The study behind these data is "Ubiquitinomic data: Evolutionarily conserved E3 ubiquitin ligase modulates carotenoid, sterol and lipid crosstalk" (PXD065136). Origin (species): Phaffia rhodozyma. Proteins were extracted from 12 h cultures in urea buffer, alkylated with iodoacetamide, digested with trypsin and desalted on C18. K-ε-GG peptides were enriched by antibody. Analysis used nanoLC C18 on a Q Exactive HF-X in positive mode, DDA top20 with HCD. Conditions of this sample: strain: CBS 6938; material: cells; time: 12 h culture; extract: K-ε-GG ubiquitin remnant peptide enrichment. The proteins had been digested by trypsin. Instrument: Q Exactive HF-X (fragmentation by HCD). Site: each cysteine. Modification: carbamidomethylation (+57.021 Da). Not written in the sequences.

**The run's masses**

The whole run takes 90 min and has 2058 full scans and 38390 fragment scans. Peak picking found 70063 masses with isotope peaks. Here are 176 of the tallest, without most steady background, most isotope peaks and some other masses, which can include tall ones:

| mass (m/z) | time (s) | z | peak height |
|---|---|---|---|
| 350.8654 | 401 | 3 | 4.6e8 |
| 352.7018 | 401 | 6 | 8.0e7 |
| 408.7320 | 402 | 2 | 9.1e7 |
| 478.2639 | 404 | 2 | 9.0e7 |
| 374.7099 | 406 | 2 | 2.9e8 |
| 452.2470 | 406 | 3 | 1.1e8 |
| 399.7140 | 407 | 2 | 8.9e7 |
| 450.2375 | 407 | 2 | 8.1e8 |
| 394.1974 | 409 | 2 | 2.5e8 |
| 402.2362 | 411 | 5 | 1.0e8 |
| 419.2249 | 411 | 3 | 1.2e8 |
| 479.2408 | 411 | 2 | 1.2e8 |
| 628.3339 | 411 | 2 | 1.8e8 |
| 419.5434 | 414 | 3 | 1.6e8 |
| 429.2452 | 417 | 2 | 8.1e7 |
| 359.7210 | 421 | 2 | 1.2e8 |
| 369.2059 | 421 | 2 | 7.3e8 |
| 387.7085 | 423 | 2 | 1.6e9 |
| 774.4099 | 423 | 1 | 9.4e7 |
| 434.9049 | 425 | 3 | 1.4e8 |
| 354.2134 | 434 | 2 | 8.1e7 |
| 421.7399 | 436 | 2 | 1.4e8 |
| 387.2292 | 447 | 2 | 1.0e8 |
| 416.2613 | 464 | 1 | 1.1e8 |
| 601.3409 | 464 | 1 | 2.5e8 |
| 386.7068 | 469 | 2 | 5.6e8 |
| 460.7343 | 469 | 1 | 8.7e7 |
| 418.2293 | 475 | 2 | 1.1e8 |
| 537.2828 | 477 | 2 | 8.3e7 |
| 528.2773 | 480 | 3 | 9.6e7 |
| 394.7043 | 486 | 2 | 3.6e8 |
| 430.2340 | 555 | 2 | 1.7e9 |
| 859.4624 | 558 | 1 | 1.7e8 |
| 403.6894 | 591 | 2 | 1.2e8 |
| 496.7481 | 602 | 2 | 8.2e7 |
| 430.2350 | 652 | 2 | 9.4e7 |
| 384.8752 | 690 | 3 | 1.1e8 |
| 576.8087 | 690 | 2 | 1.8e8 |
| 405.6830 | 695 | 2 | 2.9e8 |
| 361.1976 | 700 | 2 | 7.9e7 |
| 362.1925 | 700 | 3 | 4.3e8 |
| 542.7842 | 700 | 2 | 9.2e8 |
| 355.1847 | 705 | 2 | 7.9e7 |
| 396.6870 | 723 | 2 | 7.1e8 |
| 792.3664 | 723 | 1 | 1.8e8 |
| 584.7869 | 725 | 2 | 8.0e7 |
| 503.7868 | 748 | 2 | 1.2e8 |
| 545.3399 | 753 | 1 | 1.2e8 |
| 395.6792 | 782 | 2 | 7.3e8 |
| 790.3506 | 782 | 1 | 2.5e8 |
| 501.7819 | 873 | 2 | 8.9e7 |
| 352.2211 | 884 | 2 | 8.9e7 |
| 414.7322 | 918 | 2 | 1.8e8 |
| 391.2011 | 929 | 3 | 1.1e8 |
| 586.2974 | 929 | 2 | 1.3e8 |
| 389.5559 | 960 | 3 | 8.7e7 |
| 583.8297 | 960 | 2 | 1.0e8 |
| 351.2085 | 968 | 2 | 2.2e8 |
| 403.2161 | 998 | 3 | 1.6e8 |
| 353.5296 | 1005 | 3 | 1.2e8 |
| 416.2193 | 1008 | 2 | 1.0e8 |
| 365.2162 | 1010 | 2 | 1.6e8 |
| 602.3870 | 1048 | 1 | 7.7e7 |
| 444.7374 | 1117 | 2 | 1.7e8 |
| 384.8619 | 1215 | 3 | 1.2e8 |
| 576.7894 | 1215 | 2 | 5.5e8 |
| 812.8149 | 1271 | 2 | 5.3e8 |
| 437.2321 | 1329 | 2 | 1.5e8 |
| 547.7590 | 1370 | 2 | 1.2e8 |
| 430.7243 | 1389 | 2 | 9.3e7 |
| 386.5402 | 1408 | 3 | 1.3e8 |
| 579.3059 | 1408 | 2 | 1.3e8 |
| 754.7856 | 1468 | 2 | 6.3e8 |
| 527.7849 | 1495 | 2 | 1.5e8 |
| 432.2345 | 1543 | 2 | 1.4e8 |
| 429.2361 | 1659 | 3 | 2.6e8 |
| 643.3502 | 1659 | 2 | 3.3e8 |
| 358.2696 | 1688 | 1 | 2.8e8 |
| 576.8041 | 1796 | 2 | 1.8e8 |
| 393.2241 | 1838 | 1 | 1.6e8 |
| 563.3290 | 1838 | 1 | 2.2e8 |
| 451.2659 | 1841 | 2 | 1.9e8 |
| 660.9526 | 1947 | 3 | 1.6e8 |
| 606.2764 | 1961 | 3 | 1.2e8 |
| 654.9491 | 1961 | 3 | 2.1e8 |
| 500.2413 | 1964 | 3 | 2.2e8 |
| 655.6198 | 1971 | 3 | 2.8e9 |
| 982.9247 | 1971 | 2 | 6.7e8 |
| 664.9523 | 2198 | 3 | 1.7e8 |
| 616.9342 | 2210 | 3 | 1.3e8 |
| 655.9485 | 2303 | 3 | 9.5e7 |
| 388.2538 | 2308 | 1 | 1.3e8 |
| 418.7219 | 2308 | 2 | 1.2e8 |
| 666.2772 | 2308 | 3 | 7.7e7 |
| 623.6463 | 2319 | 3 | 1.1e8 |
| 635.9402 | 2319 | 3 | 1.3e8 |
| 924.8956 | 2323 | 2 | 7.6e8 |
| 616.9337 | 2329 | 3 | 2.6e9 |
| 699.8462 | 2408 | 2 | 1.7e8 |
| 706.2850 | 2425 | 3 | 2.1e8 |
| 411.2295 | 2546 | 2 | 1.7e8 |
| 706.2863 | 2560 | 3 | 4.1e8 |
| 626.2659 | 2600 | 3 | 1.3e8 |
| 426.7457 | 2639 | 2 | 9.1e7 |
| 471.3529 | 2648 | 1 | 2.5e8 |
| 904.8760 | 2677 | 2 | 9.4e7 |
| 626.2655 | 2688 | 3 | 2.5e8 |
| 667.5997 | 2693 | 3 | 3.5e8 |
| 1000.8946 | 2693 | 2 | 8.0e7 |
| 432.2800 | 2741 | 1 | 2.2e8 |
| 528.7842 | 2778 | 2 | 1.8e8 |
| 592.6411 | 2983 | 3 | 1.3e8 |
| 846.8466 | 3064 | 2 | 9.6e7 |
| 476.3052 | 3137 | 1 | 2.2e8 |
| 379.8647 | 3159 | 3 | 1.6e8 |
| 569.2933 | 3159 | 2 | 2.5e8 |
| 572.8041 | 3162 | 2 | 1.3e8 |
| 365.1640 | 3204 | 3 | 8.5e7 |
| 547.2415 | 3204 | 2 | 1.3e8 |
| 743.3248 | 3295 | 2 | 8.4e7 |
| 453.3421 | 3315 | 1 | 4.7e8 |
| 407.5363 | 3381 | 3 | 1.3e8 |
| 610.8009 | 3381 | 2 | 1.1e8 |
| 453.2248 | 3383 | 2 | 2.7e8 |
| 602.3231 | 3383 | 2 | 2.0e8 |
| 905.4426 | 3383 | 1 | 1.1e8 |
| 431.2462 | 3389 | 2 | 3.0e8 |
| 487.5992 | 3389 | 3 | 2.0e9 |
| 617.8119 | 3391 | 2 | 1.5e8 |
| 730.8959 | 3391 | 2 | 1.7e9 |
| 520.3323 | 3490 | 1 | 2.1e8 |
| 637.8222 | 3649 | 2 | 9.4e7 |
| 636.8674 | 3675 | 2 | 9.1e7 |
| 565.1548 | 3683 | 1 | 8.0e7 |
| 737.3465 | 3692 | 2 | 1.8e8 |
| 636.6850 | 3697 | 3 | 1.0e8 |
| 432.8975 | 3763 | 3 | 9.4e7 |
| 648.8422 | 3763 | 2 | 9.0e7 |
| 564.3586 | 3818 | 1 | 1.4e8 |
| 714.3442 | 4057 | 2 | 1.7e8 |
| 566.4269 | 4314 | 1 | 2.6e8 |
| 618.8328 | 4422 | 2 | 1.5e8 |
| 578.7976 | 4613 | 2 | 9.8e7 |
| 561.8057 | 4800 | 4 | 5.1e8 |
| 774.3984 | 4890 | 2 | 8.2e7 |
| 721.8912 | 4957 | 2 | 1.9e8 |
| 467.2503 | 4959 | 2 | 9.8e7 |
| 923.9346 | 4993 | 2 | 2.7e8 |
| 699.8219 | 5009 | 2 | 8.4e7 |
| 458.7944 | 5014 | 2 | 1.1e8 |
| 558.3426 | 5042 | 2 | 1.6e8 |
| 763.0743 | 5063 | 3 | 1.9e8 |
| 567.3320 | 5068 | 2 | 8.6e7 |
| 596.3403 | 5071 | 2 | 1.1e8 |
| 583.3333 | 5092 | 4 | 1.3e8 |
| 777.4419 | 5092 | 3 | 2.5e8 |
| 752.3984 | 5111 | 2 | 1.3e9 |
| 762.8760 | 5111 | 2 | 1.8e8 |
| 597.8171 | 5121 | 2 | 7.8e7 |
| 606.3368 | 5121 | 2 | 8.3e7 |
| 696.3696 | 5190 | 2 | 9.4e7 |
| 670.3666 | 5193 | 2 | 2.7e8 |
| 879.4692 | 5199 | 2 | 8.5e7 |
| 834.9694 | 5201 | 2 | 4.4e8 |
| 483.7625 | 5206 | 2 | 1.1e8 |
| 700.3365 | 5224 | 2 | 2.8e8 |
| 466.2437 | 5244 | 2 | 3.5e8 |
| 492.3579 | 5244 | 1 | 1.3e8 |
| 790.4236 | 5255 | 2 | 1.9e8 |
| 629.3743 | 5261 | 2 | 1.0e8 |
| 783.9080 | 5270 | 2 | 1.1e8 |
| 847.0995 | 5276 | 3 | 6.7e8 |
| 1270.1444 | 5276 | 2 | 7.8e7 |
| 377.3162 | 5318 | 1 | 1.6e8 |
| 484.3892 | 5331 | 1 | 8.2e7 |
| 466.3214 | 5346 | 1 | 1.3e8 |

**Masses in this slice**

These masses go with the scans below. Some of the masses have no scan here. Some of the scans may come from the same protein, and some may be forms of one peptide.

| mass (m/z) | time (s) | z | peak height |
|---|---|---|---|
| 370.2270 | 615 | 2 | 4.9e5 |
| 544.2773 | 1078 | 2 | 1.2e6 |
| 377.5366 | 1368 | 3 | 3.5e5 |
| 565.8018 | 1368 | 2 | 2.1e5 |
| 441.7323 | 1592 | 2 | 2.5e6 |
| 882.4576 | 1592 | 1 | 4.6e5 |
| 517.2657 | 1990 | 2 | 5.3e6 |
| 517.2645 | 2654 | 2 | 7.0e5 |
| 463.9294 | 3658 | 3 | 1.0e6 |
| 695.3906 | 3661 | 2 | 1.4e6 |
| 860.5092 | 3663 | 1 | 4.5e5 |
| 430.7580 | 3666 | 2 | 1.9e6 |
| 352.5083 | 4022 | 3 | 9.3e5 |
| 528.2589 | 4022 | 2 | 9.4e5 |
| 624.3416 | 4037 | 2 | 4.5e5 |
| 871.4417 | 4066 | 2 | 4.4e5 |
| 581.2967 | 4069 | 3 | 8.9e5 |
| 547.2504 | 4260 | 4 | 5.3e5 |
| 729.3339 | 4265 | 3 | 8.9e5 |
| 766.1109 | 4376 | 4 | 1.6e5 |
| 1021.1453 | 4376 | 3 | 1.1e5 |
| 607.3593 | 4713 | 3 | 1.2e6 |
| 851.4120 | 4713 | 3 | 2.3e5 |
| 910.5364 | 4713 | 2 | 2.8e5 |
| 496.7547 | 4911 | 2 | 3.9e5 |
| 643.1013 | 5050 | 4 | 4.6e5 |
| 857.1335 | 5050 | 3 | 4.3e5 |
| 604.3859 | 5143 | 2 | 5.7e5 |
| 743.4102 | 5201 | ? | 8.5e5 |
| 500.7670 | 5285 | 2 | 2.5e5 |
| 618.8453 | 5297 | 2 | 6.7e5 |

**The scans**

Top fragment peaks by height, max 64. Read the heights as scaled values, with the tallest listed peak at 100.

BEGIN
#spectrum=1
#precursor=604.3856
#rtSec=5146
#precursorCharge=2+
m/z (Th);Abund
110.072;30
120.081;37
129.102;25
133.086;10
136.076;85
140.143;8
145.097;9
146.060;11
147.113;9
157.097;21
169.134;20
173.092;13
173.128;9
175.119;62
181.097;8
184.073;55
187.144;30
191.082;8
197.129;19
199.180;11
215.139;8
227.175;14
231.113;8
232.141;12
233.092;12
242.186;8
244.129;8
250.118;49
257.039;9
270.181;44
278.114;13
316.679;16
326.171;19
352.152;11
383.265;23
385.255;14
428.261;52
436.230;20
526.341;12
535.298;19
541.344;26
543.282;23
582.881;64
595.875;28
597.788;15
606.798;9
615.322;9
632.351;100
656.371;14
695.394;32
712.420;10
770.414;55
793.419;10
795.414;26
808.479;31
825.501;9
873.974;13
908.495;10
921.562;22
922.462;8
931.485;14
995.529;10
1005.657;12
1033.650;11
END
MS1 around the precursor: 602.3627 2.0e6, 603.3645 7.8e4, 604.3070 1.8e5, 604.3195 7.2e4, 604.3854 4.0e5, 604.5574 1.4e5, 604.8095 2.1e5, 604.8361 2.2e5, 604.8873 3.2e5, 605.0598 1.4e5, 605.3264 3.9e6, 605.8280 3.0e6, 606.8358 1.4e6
Peak labels:
129.10: a1
157.10: b1
175.12: y1
242.19: a2
270.18: b2
383.27: b3
385.26: y3
526.34: y9^2
595.88: p-NH3^2
695.39: y6-NH3
712.42: y6
808.48: y7-NH3
825.50: y7
921.56: y8-NH3
1005.66: a9
1033.65: b9
Call: (carb)-LIILGNRPIR (0.85)
Protein: Atp dependent helicase (A0A0F7SIQ6, Phaffia rhodozyma)

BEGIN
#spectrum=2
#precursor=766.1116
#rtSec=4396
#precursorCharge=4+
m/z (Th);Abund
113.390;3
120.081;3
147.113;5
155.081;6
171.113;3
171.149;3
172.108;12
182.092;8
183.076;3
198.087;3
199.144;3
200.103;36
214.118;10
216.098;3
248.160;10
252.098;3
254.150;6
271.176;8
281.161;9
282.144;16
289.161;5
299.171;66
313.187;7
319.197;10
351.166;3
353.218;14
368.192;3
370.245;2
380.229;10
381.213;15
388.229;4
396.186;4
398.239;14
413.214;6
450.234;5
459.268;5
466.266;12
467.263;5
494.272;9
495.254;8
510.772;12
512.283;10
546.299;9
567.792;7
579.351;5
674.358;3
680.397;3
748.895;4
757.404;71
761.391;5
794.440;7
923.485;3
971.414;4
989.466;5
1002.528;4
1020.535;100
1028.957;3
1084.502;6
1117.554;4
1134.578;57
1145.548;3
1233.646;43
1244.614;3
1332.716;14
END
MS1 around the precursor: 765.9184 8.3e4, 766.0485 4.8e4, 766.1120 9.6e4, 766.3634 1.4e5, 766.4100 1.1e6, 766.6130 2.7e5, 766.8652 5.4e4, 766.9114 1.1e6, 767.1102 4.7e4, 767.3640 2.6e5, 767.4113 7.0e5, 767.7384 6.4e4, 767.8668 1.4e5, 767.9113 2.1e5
Peak labels:
120.08: immonium F
198.09: b2-H2O
216.10: b2
289.16: y3
388.23: y4
459.27: y5
546.30: y6
674.36: y7
761.39: y8
971.41: b10
989.47: y20^2
1028.96: b21^2
1084.50: b11
Call: SQATHNTSSGLPMFSSHSAAGPFSQSAVGGR (0.90)
Protein: Atp dependent helicase (A0A0F7SIQ6, Phaffia rhodozyma)

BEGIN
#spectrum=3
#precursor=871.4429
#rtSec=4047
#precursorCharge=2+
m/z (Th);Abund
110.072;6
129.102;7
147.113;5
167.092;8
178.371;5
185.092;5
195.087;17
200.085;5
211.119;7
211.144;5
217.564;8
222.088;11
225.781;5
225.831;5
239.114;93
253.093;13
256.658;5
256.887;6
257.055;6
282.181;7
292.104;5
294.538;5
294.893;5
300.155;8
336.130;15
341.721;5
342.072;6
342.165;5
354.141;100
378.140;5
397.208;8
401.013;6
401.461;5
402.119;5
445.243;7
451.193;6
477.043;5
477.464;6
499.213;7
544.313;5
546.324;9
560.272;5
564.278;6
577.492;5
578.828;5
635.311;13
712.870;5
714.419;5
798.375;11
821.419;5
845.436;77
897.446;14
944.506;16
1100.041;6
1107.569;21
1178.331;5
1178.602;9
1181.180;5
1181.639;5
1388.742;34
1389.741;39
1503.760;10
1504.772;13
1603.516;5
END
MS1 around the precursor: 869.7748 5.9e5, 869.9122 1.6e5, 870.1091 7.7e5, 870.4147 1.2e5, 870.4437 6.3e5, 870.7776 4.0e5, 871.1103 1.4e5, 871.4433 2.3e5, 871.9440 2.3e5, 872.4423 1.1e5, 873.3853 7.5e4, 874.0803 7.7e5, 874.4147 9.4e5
Peak labels:
110.07: immonium H
129.10: y1-H2O
147.11: y1
185.09: int. PS
211.12: a2
211.14: int. PL
239.11: b2
253.09: int. HD
282.18: int. PLA
336.13: b3-H2O
354.14: b3
397.21: int. DPLA
445.24: int. PLAY
451.19: b4
499.21: int. PSDAQ
544.31: int. PLAYV
546.32: y5
564.28: b5
635.31: b6
798.38: b7
845.44: y8
897.45: b8
944.51: y9
1107.57: y10
1178.60: y11
1388.74: y13
1389.74: y13 iso1
1503.76: y14
1504.77: y14 iso1
Call: THDPLAYVPSDAQSLK (0.99)
Protein: Atp dependent helicase (A0A0F7SIQ6, Phaffia rhodozyma)

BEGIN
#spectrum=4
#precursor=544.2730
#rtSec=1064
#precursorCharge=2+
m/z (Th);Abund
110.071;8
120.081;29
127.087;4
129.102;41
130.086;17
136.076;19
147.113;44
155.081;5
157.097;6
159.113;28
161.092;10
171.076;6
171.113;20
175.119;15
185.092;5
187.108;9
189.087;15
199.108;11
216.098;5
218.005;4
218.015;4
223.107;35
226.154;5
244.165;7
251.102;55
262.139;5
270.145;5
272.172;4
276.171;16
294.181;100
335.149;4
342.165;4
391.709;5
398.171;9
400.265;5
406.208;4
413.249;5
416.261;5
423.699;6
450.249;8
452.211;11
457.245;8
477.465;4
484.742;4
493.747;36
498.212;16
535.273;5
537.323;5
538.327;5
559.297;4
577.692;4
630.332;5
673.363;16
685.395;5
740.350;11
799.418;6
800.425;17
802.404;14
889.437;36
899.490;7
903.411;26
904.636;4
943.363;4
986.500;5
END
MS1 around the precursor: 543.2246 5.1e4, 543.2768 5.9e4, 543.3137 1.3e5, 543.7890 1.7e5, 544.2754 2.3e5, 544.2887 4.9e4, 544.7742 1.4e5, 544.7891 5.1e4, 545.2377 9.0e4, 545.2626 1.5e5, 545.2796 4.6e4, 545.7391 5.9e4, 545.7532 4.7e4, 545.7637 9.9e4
Peak labels:
171.11: a2
175.12: y1
199.11: b2
416.26: y3
484.74: y8-H2O^2
493.75: y8^2
535.27: p-H2O^2
673.36: y5
802.40: y6
889.44: y7
Call: TPSEQEQLR (0.99)
Protein: Atp dependent helicase (A0A0F7SIQ6, Phaffia rhodozyma)

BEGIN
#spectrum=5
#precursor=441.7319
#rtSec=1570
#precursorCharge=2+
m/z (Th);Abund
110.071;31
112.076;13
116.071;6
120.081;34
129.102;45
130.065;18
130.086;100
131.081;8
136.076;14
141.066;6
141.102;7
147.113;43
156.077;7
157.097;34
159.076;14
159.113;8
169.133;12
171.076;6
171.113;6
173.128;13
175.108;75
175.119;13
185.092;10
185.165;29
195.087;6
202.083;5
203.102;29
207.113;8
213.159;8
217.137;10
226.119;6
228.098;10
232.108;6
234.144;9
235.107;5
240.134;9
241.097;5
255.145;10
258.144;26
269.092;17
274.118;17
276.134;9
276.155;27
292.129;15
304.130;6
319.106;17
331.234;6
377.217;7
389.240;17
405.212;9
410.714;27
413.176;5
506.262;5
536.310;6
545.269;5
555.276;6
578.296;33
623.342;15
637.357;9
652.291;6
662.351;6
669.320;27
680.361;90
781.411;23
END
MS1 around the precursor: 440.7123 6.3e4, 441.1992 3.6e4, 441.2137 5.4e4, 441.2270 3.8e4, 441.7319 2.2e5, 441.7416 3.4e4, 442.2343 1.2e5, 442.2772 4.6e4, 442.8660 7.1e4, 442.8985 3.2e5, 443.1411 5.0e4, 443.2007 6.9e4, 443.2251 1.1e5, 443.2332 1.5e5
Peak labels:
120.08: immonium F
129.10: y1-H2O
130.09: y1-NH3
131.08: int. TG-CO
141.07: int. TG-H2O
147.11: y1
159.08: int. TG
175.11: a2
185.09: b2-H2O
203.10: b2
207.11: int. SF-CO
235.11: int. SF
258.14: y2-H2O
274.12: int. GSF-H2O
276.16: y2
292.13: int. GSF
389.24: y3
405.21: int. GSFI
536.31: y4
623.34: y5
662.35: y6-H2O
680.36: y6
781.41: y7
Call: TTGSFIEK (0.99)
Protein: Trehalose 6-phosphate phosphatase (A0A0F7SS07, Phaffia rhodozyma)

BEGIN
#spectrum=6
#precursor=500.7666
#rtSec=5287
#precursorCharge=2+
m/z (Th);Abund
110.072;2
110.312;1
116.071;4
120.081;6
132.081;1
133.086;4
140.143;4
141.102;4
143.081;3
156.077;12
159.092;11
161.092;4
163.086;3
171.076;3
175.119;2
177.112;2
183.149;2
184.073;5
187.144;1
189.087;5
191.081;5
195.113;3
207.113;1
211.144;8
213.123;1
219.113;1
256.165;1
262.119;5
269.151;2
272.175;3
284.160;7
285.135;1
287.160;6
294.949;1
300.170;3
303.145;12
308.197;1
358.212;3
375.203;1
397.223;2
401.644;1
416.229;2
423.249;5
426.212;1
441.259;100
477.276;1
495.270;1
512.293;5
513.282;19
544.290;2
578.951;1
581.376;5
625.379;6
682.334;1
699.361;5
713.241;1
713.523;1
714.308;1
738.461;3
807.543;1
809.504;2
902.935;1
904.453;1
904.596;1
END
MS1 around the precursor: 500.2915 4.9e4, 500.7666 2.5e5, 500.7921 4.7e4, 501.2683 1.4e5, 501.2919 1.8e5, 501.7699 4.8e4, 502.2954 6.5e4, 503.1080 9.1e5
Peak labels:
110.07: immonium H
120.08: immonium F
156.08: y1
159.09: immonium W
161.09: a2
171.08: b2-H2O
189.09: b2
284.16: b3-H2O
285.14: y2-H2O
303.15: y2
358.21: int. PLF
397.22: int. LWP
416.23: y3
495.27: y4-H2O
513.28: y4
544.29: int. WPLF
699.36: y5
Call: STLWPLFH (0.99)
Protein: Trehalose 6-phosphate phosphatase (A0A0F7SS07, Phaffia rhodozyma)

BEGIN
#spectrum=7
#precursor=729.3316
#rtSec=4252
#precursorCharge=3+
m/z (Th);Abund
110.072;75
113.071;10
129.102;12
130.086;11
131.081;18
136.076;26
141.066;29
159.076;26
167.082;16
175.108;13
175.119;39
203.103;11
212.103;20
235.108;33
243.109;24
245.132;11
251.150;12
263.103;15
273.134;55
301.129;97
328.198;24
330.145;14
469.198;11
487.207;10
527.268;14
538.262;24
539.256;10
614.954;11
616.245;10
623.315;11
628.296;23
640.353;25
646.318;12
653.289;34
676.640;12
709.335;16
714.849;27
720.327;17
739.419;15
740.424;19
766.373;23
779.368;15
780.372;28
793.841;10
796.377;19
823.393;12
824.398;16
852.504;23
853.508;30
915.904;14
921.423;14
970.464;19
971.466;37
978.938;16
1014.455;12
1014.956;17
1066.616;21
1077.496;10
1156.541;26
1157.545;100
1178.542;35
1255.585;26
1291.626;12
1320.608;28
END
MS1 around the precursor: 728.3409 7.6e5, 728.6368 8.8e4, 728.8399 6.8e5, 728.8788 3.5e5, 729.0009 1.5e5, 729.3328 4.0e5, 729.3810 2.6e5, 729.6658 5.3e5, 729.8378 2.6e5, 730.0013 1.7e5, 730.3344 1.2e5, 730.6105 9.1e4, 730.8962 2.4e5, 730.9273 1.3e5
Peak labels:
110.07: immonium H
131.08: a2
136.08: immonium Y
141.07: b2-H2O
159.08: b2
175.12: y1
212.10: b3-H2O
538.26: y4
539.26: y9^2
646.32: y11^2
653.29: y5
676.64: y17^3
714.85: y12^2
766.37: y6
796.38: y13^2
921.42: y15^2
978.94: y16^2
1014.46: y17^2
1014.96: y17^2 iso1
1077.50: y9
1178.54: y10
1291.63: y11
Call: GTADSYYHITSSHLDFTDR (0.99)
Protein: Uncharacterized protein (A0A0F7SHP9, Phaffia rhodozyma)
Apparently also in the isolation window: HYWFAETPYSR (2+, m/z 728.84): b2 301.13, b3 487.21, y5 623.32, y7 823.39, y8 970.46, y9 1156.54

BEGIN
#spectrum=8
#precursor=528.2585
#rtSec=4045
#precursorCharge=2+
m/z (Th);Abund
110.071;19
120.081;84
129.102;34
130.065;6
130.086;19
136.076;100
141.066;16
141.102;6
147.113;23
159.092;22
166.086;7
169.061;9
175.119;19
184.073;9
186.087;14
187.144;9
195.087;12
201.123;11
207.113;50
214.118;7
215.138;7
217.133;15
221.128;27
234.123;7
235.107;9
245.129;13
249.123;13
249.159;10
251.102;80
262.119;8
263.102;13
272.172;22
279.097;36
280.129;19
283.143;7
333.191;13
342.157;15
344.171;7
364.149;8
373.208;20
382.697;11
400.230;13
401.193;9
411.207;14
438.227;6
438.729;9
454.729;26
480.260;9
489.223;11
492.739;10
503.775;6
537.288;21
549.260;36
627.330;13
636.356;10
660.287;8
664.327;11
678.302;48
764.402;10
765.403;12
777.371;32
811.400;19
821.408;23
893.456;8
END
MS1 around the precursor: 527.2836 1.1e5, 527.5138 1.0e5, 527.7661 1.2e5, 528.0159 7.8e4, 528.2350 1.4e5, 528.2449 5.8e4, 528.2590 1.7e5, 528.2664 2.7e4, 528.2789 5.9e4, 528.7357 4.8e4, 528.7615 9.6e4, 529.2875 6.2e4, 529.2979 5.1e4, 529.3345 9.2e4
Peak labels:
110.07: immonium H
120.08: immonium F
129.10: y1-H2O
130.09: y1-NH3
136.08: immonium Y
147.11: y1
159.09: immonium W
207.11: a2
235.11: b2
333.19: y2
342.16: int. GHF
382.70: y5^2
411.21: y6^2
480.26: y3
489.22: int. GHFF
492.74: y7^2
627.33: y4
821.41: y6
Call: AYGHFFWK (0.99)
Protein: Uncharacterized protein (A0A0F7SHP9, Phaffia rhodozyma)

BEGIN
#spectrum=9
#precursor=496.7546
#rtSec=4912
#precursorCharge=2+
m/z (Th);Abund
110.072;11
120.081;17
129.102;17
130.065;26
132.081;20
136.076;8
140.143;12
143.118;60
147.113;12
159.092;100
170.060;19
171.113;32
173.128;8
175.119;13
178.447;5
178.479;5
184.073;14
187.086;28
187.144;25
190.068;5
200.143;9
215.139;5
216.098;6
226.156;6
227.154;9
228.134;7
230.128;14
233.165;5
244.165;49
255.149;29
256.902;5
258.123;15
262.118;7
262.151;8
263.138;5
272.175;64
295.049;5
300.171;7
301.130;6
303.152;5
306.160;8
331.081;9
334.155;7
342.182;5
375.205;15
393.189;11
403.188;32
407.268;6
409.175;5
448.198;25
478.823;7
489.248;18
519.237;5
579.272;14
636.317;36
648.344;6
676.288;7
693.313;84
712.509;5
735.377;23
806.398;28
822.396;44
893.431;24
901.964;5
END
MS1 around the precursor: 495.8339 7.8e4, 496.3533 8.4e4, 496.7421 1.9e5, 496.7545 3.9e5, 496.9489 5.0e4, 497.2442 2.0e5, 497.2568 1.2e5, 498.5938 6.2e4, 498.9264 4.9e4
Peak labels:
120.08: immonium F
129.10: y1-H2O
143.12: a2
147.11: y1
159.09: immonium W
171.11: b2
226.16: y2-H2O
244.17: y2
375.21: y3
403.19: y6-NH3^2
448.20: int. WFN
489.25: y4
519.24: int. AWFN
636.32: y5
822.40: y6
893.43: y7
Call: VAWFNMPK (0.99)
Protein: Atp dependent helicase (A0A0F7SIQ6, Phaffia rhodozyma)
Apparently also in the isolation window: WINWMSR (2+, m/z 496.74): y1 175.12, y2 262.15, b2 300.17, y3 393.19, y4 579.27, y5 693.31, y6 806.40

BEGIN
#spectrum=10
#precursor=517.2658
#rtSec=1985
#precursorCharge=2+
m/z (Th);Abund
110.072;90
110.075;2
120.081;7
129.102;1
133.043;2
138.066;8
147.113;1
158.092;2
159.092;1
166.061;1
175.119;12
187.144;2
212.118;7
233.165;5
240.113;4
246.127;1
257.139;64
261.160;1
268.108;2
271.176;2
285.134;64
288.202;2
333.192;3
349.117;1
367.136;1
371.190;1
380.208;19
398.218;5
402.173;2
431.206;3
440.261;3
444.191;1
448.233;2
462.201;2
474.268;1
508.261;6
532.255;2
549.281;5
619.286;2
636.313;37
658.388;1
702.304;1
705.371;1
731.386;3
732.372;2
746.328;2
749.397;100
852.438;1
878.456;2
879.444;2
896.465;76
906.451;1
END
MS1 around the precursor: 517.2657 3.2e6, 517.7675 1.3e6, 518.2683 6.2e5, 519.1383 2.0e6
Peak labels:
110.07: immonium H
120.08: immonium F
133.04: immonium C(cam)
158.09: y1-NH3
175.12: y1
233.17: int. FI-CO
257.14: a2
261.16: int. FI
271.18: y2-NH3
285.13: b2
288.20: y2
349.12: int. STC
380.21: b3-H2O
398.22: b3
431.21: y3-NH3
448.23: y3
462.20: int. ISTC
508.26: p-H2O^2
532.26: y4-NH3
549.28: y4
619.29: y5-NH3
636.31: y5
731.39: y6-H2O
732.37: y6-NH3
746.33: b6
749.40: y6
878.46: y7-H2O
879.44: y7-NH3
896.47: y7
Call: HFISTCIR (0.99)
Protein: Trehalose 6-phosphate phosphatase (A0A0F7SS07, Phaffia rhodozyma)

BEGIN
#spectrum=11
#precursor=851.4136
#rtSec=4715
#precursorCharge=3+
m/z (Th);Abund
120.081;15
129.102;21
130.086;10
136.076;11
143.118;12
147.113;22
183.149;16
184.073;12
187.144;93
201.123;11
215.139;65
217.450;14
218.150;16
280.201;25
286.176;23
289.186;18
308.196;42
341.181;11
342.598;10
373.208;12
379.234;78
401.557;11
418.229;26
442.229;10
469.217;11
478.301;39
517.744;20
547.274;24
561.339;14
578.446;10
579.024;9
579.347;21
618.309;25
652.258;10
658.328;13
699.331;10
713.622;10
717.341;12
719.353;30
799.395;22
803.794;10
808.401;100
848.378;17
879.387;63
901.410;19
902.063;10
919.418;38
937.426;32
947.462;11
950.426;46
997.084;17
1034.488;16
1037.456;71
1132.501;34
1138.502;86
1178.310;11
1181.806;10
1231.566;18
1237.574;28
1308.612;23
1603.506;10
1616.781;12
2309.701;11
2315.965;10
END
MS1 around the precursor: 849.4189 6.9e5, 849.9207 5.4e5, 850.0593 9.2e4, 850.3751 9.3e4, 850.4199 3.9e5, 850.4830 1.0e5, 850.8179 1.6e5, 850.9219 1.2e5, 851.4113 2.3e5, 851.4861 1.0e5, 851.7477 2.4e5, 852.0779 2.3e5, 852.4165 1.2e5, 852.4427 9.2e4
Peak labels:
129.10: y1-H2O
130.09: y1-NH3
147.11: y1
187.14: a2
201.12: y2-NH3
215.14: b2
218.15: y2
286.18: b3
289.19: y3
308.20: int. PPI
373.21: b4
379.23: int. APPI
418.23: y4
442.23: b5-H2O
478.30: int. PPIAV
547.27: b6
579.35: int. PPIAVT
618.31: y6
717.34: b8-H2O
719.35: y7
799.40: y16-H2O^2
808.40: y16^2
848.38: b9-H2O
879.39: y8
919.42: b10-H2O
937.43: b10
950.43: y9
1034.49: b11
1037.46: y10
1138.50: y11
1237.57: y12
1308.61: y13
Call: TIASSSSTMAPPIAVTSACTAEEAAK (0.99)
Protein: Trehalose 6-phosphate phosphatase (A0A0F7SS07, Phaffia rhodozyma)

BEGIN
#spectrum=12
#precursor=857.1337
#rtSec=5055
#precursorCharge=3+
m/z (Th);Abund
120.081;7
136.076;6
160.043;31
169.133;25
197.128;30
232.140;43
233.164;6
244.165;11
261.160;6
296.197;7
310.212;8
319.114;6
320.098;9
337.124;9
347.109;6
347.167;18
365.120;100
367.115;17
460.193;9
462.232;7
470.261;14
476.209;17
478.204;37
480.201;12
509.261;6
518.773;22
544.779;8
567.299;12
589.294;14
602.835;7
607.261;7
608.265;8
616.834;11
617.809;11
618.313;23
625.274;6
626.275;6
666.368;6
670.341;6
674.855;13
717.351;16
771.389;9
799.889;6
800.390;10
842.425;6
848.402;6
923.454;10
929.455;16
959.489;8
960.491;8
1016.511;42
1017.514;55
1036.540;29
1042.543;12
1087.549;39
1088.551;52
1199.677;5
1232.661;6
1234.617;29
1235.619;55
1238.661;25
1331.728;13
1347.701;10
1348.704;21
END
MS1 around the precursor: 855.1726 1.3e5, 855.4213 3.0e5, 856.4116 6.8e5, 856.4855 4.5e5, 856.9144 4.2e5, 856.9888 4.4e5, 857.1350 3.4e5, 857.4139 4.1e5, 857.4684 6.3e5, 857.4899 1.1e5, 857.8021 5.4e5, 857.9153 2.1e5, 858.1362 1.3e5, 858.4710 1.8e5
Peak labels:
136.08: immonium Y
244.17: y2
296.20: int. PVV
310.21: int. LPV
462.23: b7^2
470.26: y4
518.77: b8^2
567.30: b9^2
616.83: b10^2
666.37: b11^2
670.34: y6
771.39: y7
842.43: y8
923.45: b7
929.46: y9
1036.54: b8
1042.54: y10
1232.66: b10
1238.66: y12
1331.73: b11
Call: LIHVCHYLPVVPVLSATAEPEPK (0.99)
Protein: Trehalose 6-phosphate phosphatase (A0A0F7SS07, Phaffia rhodozyma)

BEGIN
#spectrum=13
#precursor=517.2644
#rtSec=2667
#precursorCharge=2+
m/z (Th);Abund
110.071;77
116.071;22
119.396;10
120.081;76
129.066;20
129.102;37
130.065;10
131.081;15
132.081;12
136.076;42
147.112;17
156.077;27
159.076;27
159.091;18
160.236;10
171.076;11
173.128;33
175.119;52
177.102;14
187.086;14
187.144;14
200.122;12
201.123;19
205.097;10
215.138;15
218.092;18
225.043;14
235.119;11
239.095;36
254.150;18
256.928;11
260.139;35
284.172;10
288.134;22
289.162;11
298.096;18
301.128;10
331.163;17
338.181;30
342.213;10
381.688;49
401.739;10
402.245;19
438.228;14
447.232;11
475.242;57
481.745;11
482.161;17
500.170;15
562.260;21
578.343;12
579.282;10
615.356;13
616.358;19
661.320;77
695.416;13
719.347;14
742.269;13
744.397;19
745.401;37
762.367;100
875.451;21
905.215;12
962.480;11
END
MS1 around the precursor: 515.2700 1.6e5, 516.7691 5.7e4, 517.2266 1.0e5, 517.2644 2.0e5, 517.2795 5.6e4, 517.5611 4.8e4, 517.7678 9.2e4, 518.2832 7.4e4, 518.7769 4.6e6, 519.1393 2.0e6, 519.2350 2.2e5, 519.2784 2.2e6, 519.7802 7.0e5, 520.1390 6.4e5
Peak labels:
110.07: immonium H
131.08: a2
136.08: immonium Y
159.08: b2
159.09: immonium W
173.13: int. SI-CO
175.12: y1
187.14: int. IT-CO
201.12: int. SI
215.14: int. IT
254.15: b3-H2O
260.14: int. TW-CO
288.13: int. TW
301.13: int. HY
331.16: y4^2
338.18: y2
381.69: y5^2
438.23: y6^2
475.24: y3
481.75: y7^2
661.32: y4
762.37: y5
875.45: y6
962.48: y7
Call: ASITWHYR (0.99)
Protein: Trehalose 6-phosphate phosphatase (A0A0F7SS07, Phaffia rhodozyma)

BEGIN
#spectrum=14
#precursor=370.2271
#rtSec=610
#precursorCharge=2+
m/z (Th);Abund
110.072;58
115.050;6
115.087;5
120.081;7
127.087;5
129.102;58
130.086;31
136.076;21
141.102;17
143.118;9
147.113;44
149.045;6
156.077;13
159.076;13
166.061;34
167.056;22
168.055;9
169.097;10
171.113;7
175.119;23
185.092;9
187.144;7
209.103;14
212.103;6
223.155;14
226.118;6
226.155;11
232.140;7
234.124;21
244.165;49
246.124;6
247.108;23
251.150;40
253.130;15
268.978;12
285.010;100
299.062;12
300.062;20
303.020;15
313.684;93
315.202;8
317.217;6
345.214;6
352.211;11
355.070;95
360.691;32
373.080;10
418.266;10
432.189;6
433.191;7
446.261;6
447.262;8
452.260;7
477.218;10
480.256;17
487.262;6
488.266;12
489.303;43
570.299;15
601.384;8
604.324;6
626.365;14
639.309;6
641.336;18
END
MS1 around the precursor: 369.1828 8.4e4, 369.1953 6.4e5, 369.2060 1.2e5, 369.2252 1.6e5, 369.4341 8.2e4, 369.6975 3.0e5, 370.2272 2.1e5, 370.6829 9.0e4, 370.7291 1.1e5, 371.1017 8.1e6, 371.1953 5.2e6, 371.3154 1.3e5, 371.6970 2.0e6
Peak labels:
110.07: immonium H
129.10: y1-H2O
130.09: y1-NH3
147.11: y1
223.16: a2
251.15: b2
313.68: y6^2
317.22: y3
418.27: y4
452.26: a5
480.26: b5
489.30: y5
626.37: y6
Call: IHATGLK (0.99)
Protein: Atp dependent helicase (A0A0F7SIQ6, Phaffia rhodozyma)

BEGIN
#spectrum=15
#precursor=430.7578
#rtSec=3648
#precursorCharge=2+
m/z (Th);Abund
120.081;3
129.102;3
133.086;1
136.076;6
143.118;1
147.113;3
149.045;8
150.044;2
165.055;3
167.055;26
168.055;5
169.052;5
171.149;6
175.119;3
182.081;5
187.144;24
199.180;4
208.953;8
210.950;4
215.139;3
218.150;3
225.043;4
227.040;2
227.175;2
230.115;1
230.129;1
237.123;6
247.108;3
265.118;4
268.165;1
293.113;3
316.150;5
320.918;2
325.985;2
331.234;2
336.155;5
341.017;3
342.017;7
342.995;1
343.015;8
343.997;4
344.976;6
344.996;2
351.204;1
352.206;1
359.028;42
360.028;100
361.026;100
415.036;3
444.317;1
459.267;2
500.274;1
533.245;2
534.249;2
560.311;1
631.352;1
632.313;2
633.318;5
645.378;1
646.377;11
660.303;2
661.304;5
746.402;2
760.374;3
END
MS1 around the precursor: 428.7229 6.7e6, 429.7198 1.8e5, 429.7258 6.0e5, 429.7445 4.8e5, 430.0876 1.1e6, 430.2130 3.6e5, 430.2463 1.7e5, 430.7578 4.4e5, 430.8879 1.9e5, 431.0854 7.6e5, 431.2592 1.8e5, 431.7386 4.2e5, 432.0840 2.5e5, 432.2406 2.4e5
Peak labels:
129.10: y1-H2O
147.11: y1
187.14: a2
215.14: b2
218.15: y2
331.23: y3
444.32: y4
646.38: y6
Call: TLSDLLAK (0.90)
Protein: Uncharacterized protein (A0A0F7SHP9, Phaffia rhodozyma)

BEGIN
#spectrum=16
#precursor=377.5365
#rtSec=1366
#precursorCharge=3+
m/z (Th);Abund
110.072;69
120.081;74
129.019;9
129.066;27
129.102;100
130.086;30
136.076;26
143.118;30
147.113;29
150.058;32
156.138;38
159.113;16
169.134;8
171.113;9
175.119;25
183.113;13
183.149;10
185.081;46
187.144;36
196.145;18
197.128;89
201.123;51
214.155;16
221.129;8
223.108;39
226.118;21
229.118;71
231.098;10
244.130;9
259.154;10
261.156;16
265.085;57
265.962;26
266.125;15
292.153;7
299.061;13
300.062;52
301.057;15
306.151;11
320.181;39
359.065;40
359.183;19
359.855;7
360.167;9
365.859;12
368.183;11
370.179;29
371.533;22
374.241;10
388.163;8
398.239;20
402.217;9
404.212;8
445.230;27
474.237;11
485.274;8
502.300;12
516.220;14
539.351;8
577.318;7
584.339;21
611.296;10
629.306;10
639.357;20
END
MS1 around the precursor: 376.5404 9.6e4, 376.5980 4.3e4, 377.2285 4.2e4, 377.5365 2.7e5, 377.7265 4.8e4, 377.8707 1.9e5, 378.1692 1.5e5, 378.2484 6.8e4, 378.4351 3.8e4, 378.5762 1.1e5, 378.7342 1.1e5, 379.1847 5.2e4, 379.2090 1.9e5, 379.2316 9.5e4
Peak labels:
110.07: immonium H
129.10: y1-H2O
130.09: y1-NH3
136.08: immonium Y
147.11: y1
214.16: a2
244.13: y2-NH3
261.16: y2
306.15: b5-H2O^2
320.18: y5^2
370.18: b6-H2O^2
371.53: p-H2O^3
374.24: y3
388.16: int. SYH
445.23: y7^2
474.24: b4-H2O
485.27: y4-NH3
502.30: y4
516.22: int. SYHQ
611.30: b5-H2O
629.31: b5
639.36: y5
Call: QISYHQINK (0.99)
Protein: Atp dependent helicase (A0A0F7SIQ6, Phaffia rhodozyma)

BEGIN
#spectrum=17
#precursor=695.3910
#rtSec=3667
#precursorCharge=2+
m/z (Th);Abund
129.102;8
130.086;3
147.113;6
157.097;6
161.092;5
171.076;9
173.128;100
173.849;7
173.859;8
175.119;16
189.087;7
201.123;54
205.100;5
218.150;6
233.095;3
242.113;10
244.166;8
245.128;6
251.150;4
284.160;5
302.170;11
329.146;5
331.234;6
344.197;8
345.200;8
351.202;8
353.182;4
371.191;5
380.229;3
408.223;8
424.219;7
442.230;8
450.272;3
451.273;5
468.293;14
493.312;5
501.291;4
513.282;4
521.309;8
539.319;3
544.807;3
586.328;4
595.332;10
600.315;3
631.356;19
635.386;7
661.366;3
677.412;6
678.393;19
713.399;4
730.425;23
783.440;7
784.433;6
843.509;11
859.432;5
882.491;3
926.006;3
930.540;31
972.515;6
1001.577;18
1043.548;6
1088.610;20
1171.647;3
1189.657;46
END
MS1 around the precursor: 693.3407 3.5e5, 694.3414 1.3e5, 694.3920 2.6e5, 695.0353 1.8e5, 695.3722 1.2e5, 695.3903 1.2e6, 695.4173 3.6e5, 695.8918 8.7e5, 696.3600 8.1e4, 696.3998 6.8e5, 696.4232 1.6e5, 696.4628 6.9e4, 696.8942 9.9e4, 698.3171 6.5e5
Peak labels:
129.10: y1-H2O
130.09: y1-NH3
147.11: y1
161.09: int. TS-CO
171.08: int. TS-H2O
173.13: a2
189.09: int. TS
201.12: b2
218.15: y2
251.15: int. HL
284.16: b3-H2O
302.17: b3
331.23: y3
371.19: b4-H2O
442.23: b5-H2O
468.29: y4
501.29: y9^2
513.28: int. IVYH
544.81: y10^2
586.33: y11-H2O^2
595.33: y11^2
631.36: y5
713.40: y6-NH3
730.43: y6
843.51: y7
930.54: y8
1001.58: y9
1088.61: y10
1171.65: y11-H2O
1189.66: y11
Call: TVTSASIVYHLAK (0.99)
Protein: Atp dependent helicase (A0A0F7SIQ6, Phaffia rhodozyma)

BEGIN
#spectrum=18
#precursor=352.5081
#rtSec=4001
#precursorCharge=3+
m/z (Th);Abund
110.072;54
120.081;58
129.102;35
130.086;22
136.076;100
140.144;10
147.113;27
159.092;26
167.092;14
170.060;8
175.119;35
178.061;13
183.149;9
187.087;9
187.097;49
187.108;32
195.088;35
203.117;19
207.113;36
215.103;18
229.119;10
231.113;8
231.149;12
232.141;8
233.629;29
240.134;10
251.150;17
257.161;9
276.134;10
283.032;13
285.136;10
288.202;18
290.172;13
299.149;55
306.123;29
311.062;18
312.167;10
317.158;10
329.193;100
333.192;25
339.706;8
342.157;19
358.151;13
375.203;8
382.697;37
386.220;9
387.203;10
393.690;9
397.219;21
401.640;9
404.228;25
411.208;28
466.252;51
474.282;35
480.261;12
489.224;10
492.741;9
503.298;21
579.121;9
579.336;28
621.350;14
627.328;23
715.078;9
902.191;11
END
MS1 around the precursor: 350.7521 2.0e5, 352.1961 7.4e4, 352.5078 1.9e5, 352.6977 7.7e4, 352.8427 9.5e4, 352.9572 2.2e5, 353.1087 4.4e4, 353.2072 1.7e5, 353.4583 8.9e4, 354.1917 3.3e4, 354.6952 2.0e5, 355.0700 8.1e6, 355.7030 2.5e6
Same neutral mass as scan 8, at another charge. The peaks in common include scan 8's y1, y2, y3, y4, y5^2, y6^2 and y7^2.
Peak labels:
110.07: immonium H
120.08: immonium F
129.10: y1-H2O
130.09: y1-NH3
136.08: immonium Y
147.11: y1
159.09: immonium W
207.11: a2
333.19: y2
342.16: int. GHF
358.15: int. YGH
382.70: y5^2
411.21: y6^2
480.26: y3
489.22: int. GHFF
492.74: y7^2
627.33: y4
Call: AYGHFFWK (0.99)
Protein: Uncharacterized protein (A0A0F7SHP9, Phaffia rhodozyma)
Apparently also in the isolation window: KQFVLDVLHPGR (4+, m/z 352.96): y1 175.12, y2 232.14, b2 257.16, y3 329.19, b3 404.23, y4 466.25, b4 503.30, y5 579.34

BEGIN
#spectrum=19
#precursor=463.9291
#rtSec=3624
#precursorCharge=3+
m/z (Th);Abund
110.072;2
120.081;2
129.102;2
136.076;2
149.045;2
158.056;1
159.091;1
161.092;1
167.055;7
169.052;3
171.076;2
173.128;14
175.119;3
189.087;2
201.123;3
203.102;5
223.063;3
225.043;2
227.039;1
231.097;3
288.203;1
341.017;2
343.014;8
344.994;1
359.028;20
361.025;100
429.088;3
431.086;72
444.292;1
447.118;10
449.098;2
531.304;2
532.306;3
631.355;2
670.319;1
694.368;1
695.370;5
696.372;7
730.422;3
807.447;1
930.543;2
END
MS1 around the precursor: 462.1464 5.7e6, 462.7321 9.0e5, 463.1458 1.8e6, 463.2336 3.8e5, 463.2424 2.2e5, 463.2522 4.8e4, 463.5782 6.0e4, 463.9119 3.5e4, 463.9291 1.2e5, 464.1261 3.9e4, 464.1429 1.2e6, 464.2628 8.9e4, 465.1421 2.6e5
Same neutral mass as scan 17, in a different charge state. The peaks in common include scan 17's b2, y5, y6 and y8.
Peak labels:
110.07: immonium H
129.10: y1-H2O
136.08: immonium Y
173.13: a2
201.12: b2
631.36: y5
730.42: y6
930.54: y8
Call: TVTSASIVYHLAK (0.90)
Protein: Atp dependent helicase (A0A0F7SIQ6, Phaffia rhodozyma)

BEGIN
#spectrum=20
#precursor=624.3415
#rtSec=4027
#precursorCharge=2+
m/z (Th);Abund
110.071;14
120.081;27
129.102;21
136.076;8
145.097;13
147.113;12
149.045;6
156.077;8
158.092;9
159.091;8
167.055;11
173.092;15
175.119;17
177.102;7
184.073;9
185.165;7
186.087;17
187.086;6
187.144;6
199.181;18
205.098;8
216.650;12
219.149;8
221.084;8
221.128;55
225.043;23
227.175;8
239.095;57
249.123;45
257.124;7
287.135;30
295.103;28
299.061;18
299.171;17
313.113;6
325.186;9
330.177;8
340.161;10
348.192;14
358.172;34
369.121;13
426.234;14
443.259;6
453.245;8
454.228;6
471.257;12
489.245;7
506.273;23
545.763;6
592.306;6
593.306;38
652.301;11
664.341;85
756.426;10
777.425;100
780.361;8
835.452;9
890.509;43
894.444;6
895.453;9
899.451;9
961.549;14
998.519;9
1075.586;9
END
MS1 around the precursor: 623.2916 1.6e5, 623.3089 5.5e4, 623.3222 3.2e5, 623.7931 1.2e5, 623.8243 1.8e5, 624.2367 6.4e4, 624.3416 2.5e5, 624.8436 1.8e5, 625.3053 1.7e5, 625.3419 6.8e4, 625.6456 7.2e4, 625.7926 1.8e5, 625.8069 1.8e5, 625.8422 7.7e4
Peak labels:
120.08: immonium F
145.10: a2
158.09: y1-NH3
173.09: b2
175.12: y1
186.09: int. AN
199.18: int. LL-CO
227.18: int. LL
257.12: int. ANA
287.14: b3
299.17: int. NAL
330.18: a4
340.16: b4-H2O
358.17: b4
443.26: a5
453.25: b5-H2O
454.23: b5-NH3
471.26: b5
489.25: y4-NH3
506.27: y4
593.31: y5
664.34: y6
777.43: y7
890.51: y8
961.55: y9
1075.59: y10
Call: TANALLASPSFR (0.99)
Protein: Sodium/hydrogen exchanger (A0A0F7SQ94, Phaffia rhodozyma)

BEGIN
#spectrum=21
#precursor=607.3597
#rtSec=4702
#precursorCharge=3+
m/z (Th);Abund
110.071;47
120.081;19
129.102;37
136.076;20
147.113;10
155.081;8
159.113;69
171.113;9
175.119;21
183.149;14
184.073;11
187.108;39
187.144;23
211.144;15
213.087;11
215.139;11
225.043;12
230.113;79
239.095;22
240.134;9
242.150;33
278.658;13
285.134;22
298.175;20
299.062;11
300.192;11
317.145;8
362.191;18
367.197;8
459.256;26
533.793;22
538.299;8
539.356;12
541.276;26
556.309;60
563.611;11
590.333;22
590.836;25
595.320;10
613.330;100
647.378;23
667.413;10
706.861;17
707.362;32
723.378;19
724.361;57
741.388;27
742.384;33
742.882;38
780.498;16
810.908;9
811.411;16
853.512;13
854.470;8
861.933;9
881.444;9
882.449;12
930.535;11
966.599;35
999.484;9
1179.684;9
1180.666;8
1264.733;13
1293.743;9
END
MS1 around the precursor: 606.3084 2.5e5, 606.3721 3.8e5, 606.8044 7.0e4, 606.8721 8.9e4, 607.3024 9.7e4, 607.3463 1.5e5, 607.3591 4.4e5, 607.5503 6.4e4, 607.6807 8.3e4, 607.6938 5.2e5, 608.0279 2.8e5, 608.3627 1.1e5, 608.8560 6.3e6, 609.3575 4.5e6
Peak labels:
129.10: y1-H2O
147.11: y1
159.11: a2
187.11: b2
278.66: y6^2
298.18: int. PLS
300.19: b3
362.19: y8-H2O^2
459.26: y5
538.30: y6-H2O
556.31: y6
595.32: y7-H2O
613.33: y7
723.38: y8-H2O
724.36: y8-NH3
741.39: y8
853.51: b8
854.47: y9
966.60: b9
1264.73: y13
Call: SVLQKPLSLIQGPPGTGK (0.99)
Protein: Atp dependent helicase (A0A0F7SIQ6, Phaffia rhodozyma)

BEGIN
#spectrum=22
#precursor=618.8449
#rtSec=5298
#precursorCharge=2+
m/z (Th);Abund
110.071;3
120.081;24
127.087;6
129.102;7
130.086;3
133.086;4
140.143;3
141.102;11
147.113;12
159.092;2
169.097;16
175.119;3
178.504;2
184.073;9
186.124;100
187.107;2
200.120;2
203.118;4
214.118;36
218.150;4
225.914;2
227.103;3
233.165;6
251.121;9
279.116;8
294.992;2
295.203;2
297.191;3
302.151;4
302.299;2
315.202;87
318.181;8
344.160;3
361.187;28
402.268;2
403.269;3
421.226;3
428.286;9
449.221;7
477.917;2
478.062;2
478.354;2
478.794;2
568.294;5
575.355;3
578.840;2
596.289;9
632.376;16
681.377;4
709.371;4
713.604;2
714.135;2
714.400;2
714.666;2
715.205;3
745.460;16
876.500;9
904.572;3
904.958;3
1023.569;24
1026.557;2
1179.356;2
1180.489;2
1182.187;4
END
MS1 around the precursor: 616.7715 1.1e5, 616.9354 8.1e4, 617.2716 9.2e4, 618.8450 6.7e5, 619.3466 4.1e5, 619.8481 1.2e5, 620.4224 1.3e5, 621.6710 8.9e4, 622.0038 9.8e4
Peak labels:
120.08: immonium F
129.10: y1-H2O
130.09: y1-NH3
141.10: int. PA-CO
147.11: y1
169.10: int. PA
186.12: a2
214.12: b2
218.15: y2
251.12: int. FM-CO
279.12: int. FM
297.19: y3-H2O
302.15: int. MLG
315.20: y3
318.18: int. LGF
344.16: b3-NH3
361.19: b3
428.29: y4
449.22: int. FMLG
575.36: y5
632.38: y6
745.46: y7
876.50: y8
1023.57: y9
Call: NVFMLGFIPAK (0.99)
Protein: Atp dependent helicase (A0A0F7SIQ6, Phaffia rhodozyma)

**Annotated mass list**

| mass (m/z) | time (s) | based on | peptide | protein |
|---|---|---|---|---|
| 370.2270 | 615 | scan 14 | IHATGLK | Atp dependent helicase (A0A0F7SIQ6) |
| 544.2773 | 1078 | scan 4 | TPSEQEQLR | Atp dependent helicase (A0A0F7SIQ6) |
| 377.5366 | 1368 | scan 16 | QISYHQINK | Atp dependent helicase (A0A0F7SIQ6) |
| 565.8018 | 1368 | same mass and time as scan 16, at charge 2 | QISYHQINK | Atp dependent helicase (A0A0F7SIQ6) |
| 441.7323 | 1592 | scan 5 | TTGSFIEK | Trehalose 6-phosphate phosphatase (A0A0F7SS07) |
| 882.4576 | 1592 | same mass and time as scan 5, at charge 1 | TTGSFIEK | Trehalose 6-phosphate phosphatase (A0A0F7SS07) |
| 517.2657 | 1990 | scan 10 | HFISTCIR | Trehalose 6-phosphate phosphatase (A0A0F7SS07) |
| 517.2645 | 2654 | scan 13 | ASITWHYR | Trehalose 6-phosphate phosphatase (A0A0F7SS07) |
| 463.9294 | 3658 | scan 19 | TVTSASIVYHLAK | Atp dependent helicase (A0A0F7SIQ6) |
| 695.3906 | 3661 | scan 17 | TVTSASIVYHLAK | Atp dependent helicase (A0A0F7SIQ6) |
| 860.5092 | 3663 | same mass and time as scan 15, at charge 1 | TLSDLLAK | Uncharacterized protein (A0A0F7SHP9) |
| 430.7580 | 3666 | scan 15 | TLSDLLAK | Uncharacterized protein (A0A0F7SHP9) |
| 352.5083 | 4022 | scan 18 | AYGHFFWK | Uncharacterized protein (A0A0F7SHP9) |
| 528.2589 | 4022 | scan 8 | AYGHFFWK | Uncharacterized protein (A0A0F7SHP9) |
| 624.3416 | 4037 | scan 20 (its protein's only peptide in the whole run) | TANALLASPSFR | Sodium/hydrogen exchanger (A0A0F7SQ94) (rests on one peptide) |
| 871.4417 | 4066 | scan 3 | THDPLAYVPSDAQSLK | Atp dependent helicase (A0A0F7SIQ6) |
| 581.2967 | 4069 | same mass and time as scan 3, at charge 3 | THDPLAYVPSDAQSLK | Atp dependent helicase (A0A0F7SIQ6) |
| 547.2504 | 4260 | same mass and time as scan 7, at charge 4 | GTADSYYHITSSHLDFTDR | Uncharacterized protein (A0A0F7SHP9) |
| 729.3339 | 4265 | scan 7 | GTADSYYHITSSHLDFTDR | Uncharacterized protein (A0A0F7SHP9) |
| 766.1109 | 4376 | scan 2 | SQATHNTSSGLPMFSSHSAAGPFSQSAVGGR | Atp dependent helicase (A0A0F7SIQ6) |
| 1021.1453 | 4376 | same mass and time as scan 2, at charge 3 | SQATHNTSSGLPMFSSHSAAGPFSQSAVGGR | Atp dependent helicase (A0A0F7SIQ6) |
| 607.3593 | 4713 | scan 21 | SVLQKPLSLIQGPPGTGK | Atp dependent helicase (A0A0F7SIQ6) |
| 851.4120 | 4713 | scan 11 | TIASSSSTMAPPIAVTSACTAEEAAK | Trehalose 6-phosphate phosphatase (A0A0F7SS07) |
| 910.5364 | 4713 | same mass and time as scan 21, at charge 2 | SVLQKPLSLIQGPPGTGK | Atp dependent helicase (A0A0F7SIQ6) |
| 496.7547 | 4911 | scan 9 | VAWFNMPK | Atp dependent helicase (A0A0F7SIQ6) |
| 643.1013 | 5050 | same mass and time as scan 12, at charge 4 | LIHVCHYLPVVPVLSATAEPEPK | Trehalose 6-phosphate phosphatase (A0A0F7SS07) |
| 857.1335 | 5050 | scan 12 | LIHVCHYLPVVPVLSATAEPEPK | Trehalose 6-phosphate phosphatase (A0A0F7SS07) |
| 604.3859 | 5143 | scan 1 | (carb)-LIILGNRPIR | Atp dependent helicase (A0A0F7SIQ6) |
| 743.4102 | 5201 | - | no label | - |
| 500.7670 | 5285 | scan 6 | STLWPLFH | Trehalose 6-phosphate phosphatase (A0A0F7SS07) |
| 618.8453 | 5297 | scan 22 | NVFMLGFIPAK | Atp dependent helicase (A0A0F7SIQ6) |

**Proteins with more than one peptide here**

- Scans 1, 2, 3, 4, 9, 14, 16, 17, 19, 21 and 22: 10 peptides of Atp dependent helicase (A0A0F7SIQ6, Phaffia rhodozyma). These scans cover residues 174-184, 229-237, 240-248, 326-333, 479-509, 532-538, 686-695 and 963-1009 of its 1110 residues.
- Scans 5, 6, 10, 11, 12 and 13: 6 peptides of Trehalose 6-phosphate phosphatase (A0A0F7SS07, Phaffia rhodozyma). These scans cover residues 44-66, 217-224, 332-339, 724-731, 734-741 and 822-847 of its 893 residues.
- Scans 7, 8, 15 and 18: 3 peptides of Uncharacterized protein (A0A0F7SHP9, Phaffia rhodozyma). These scans cover residues 8-15, 34-52 and 132-139 of its 189 residues.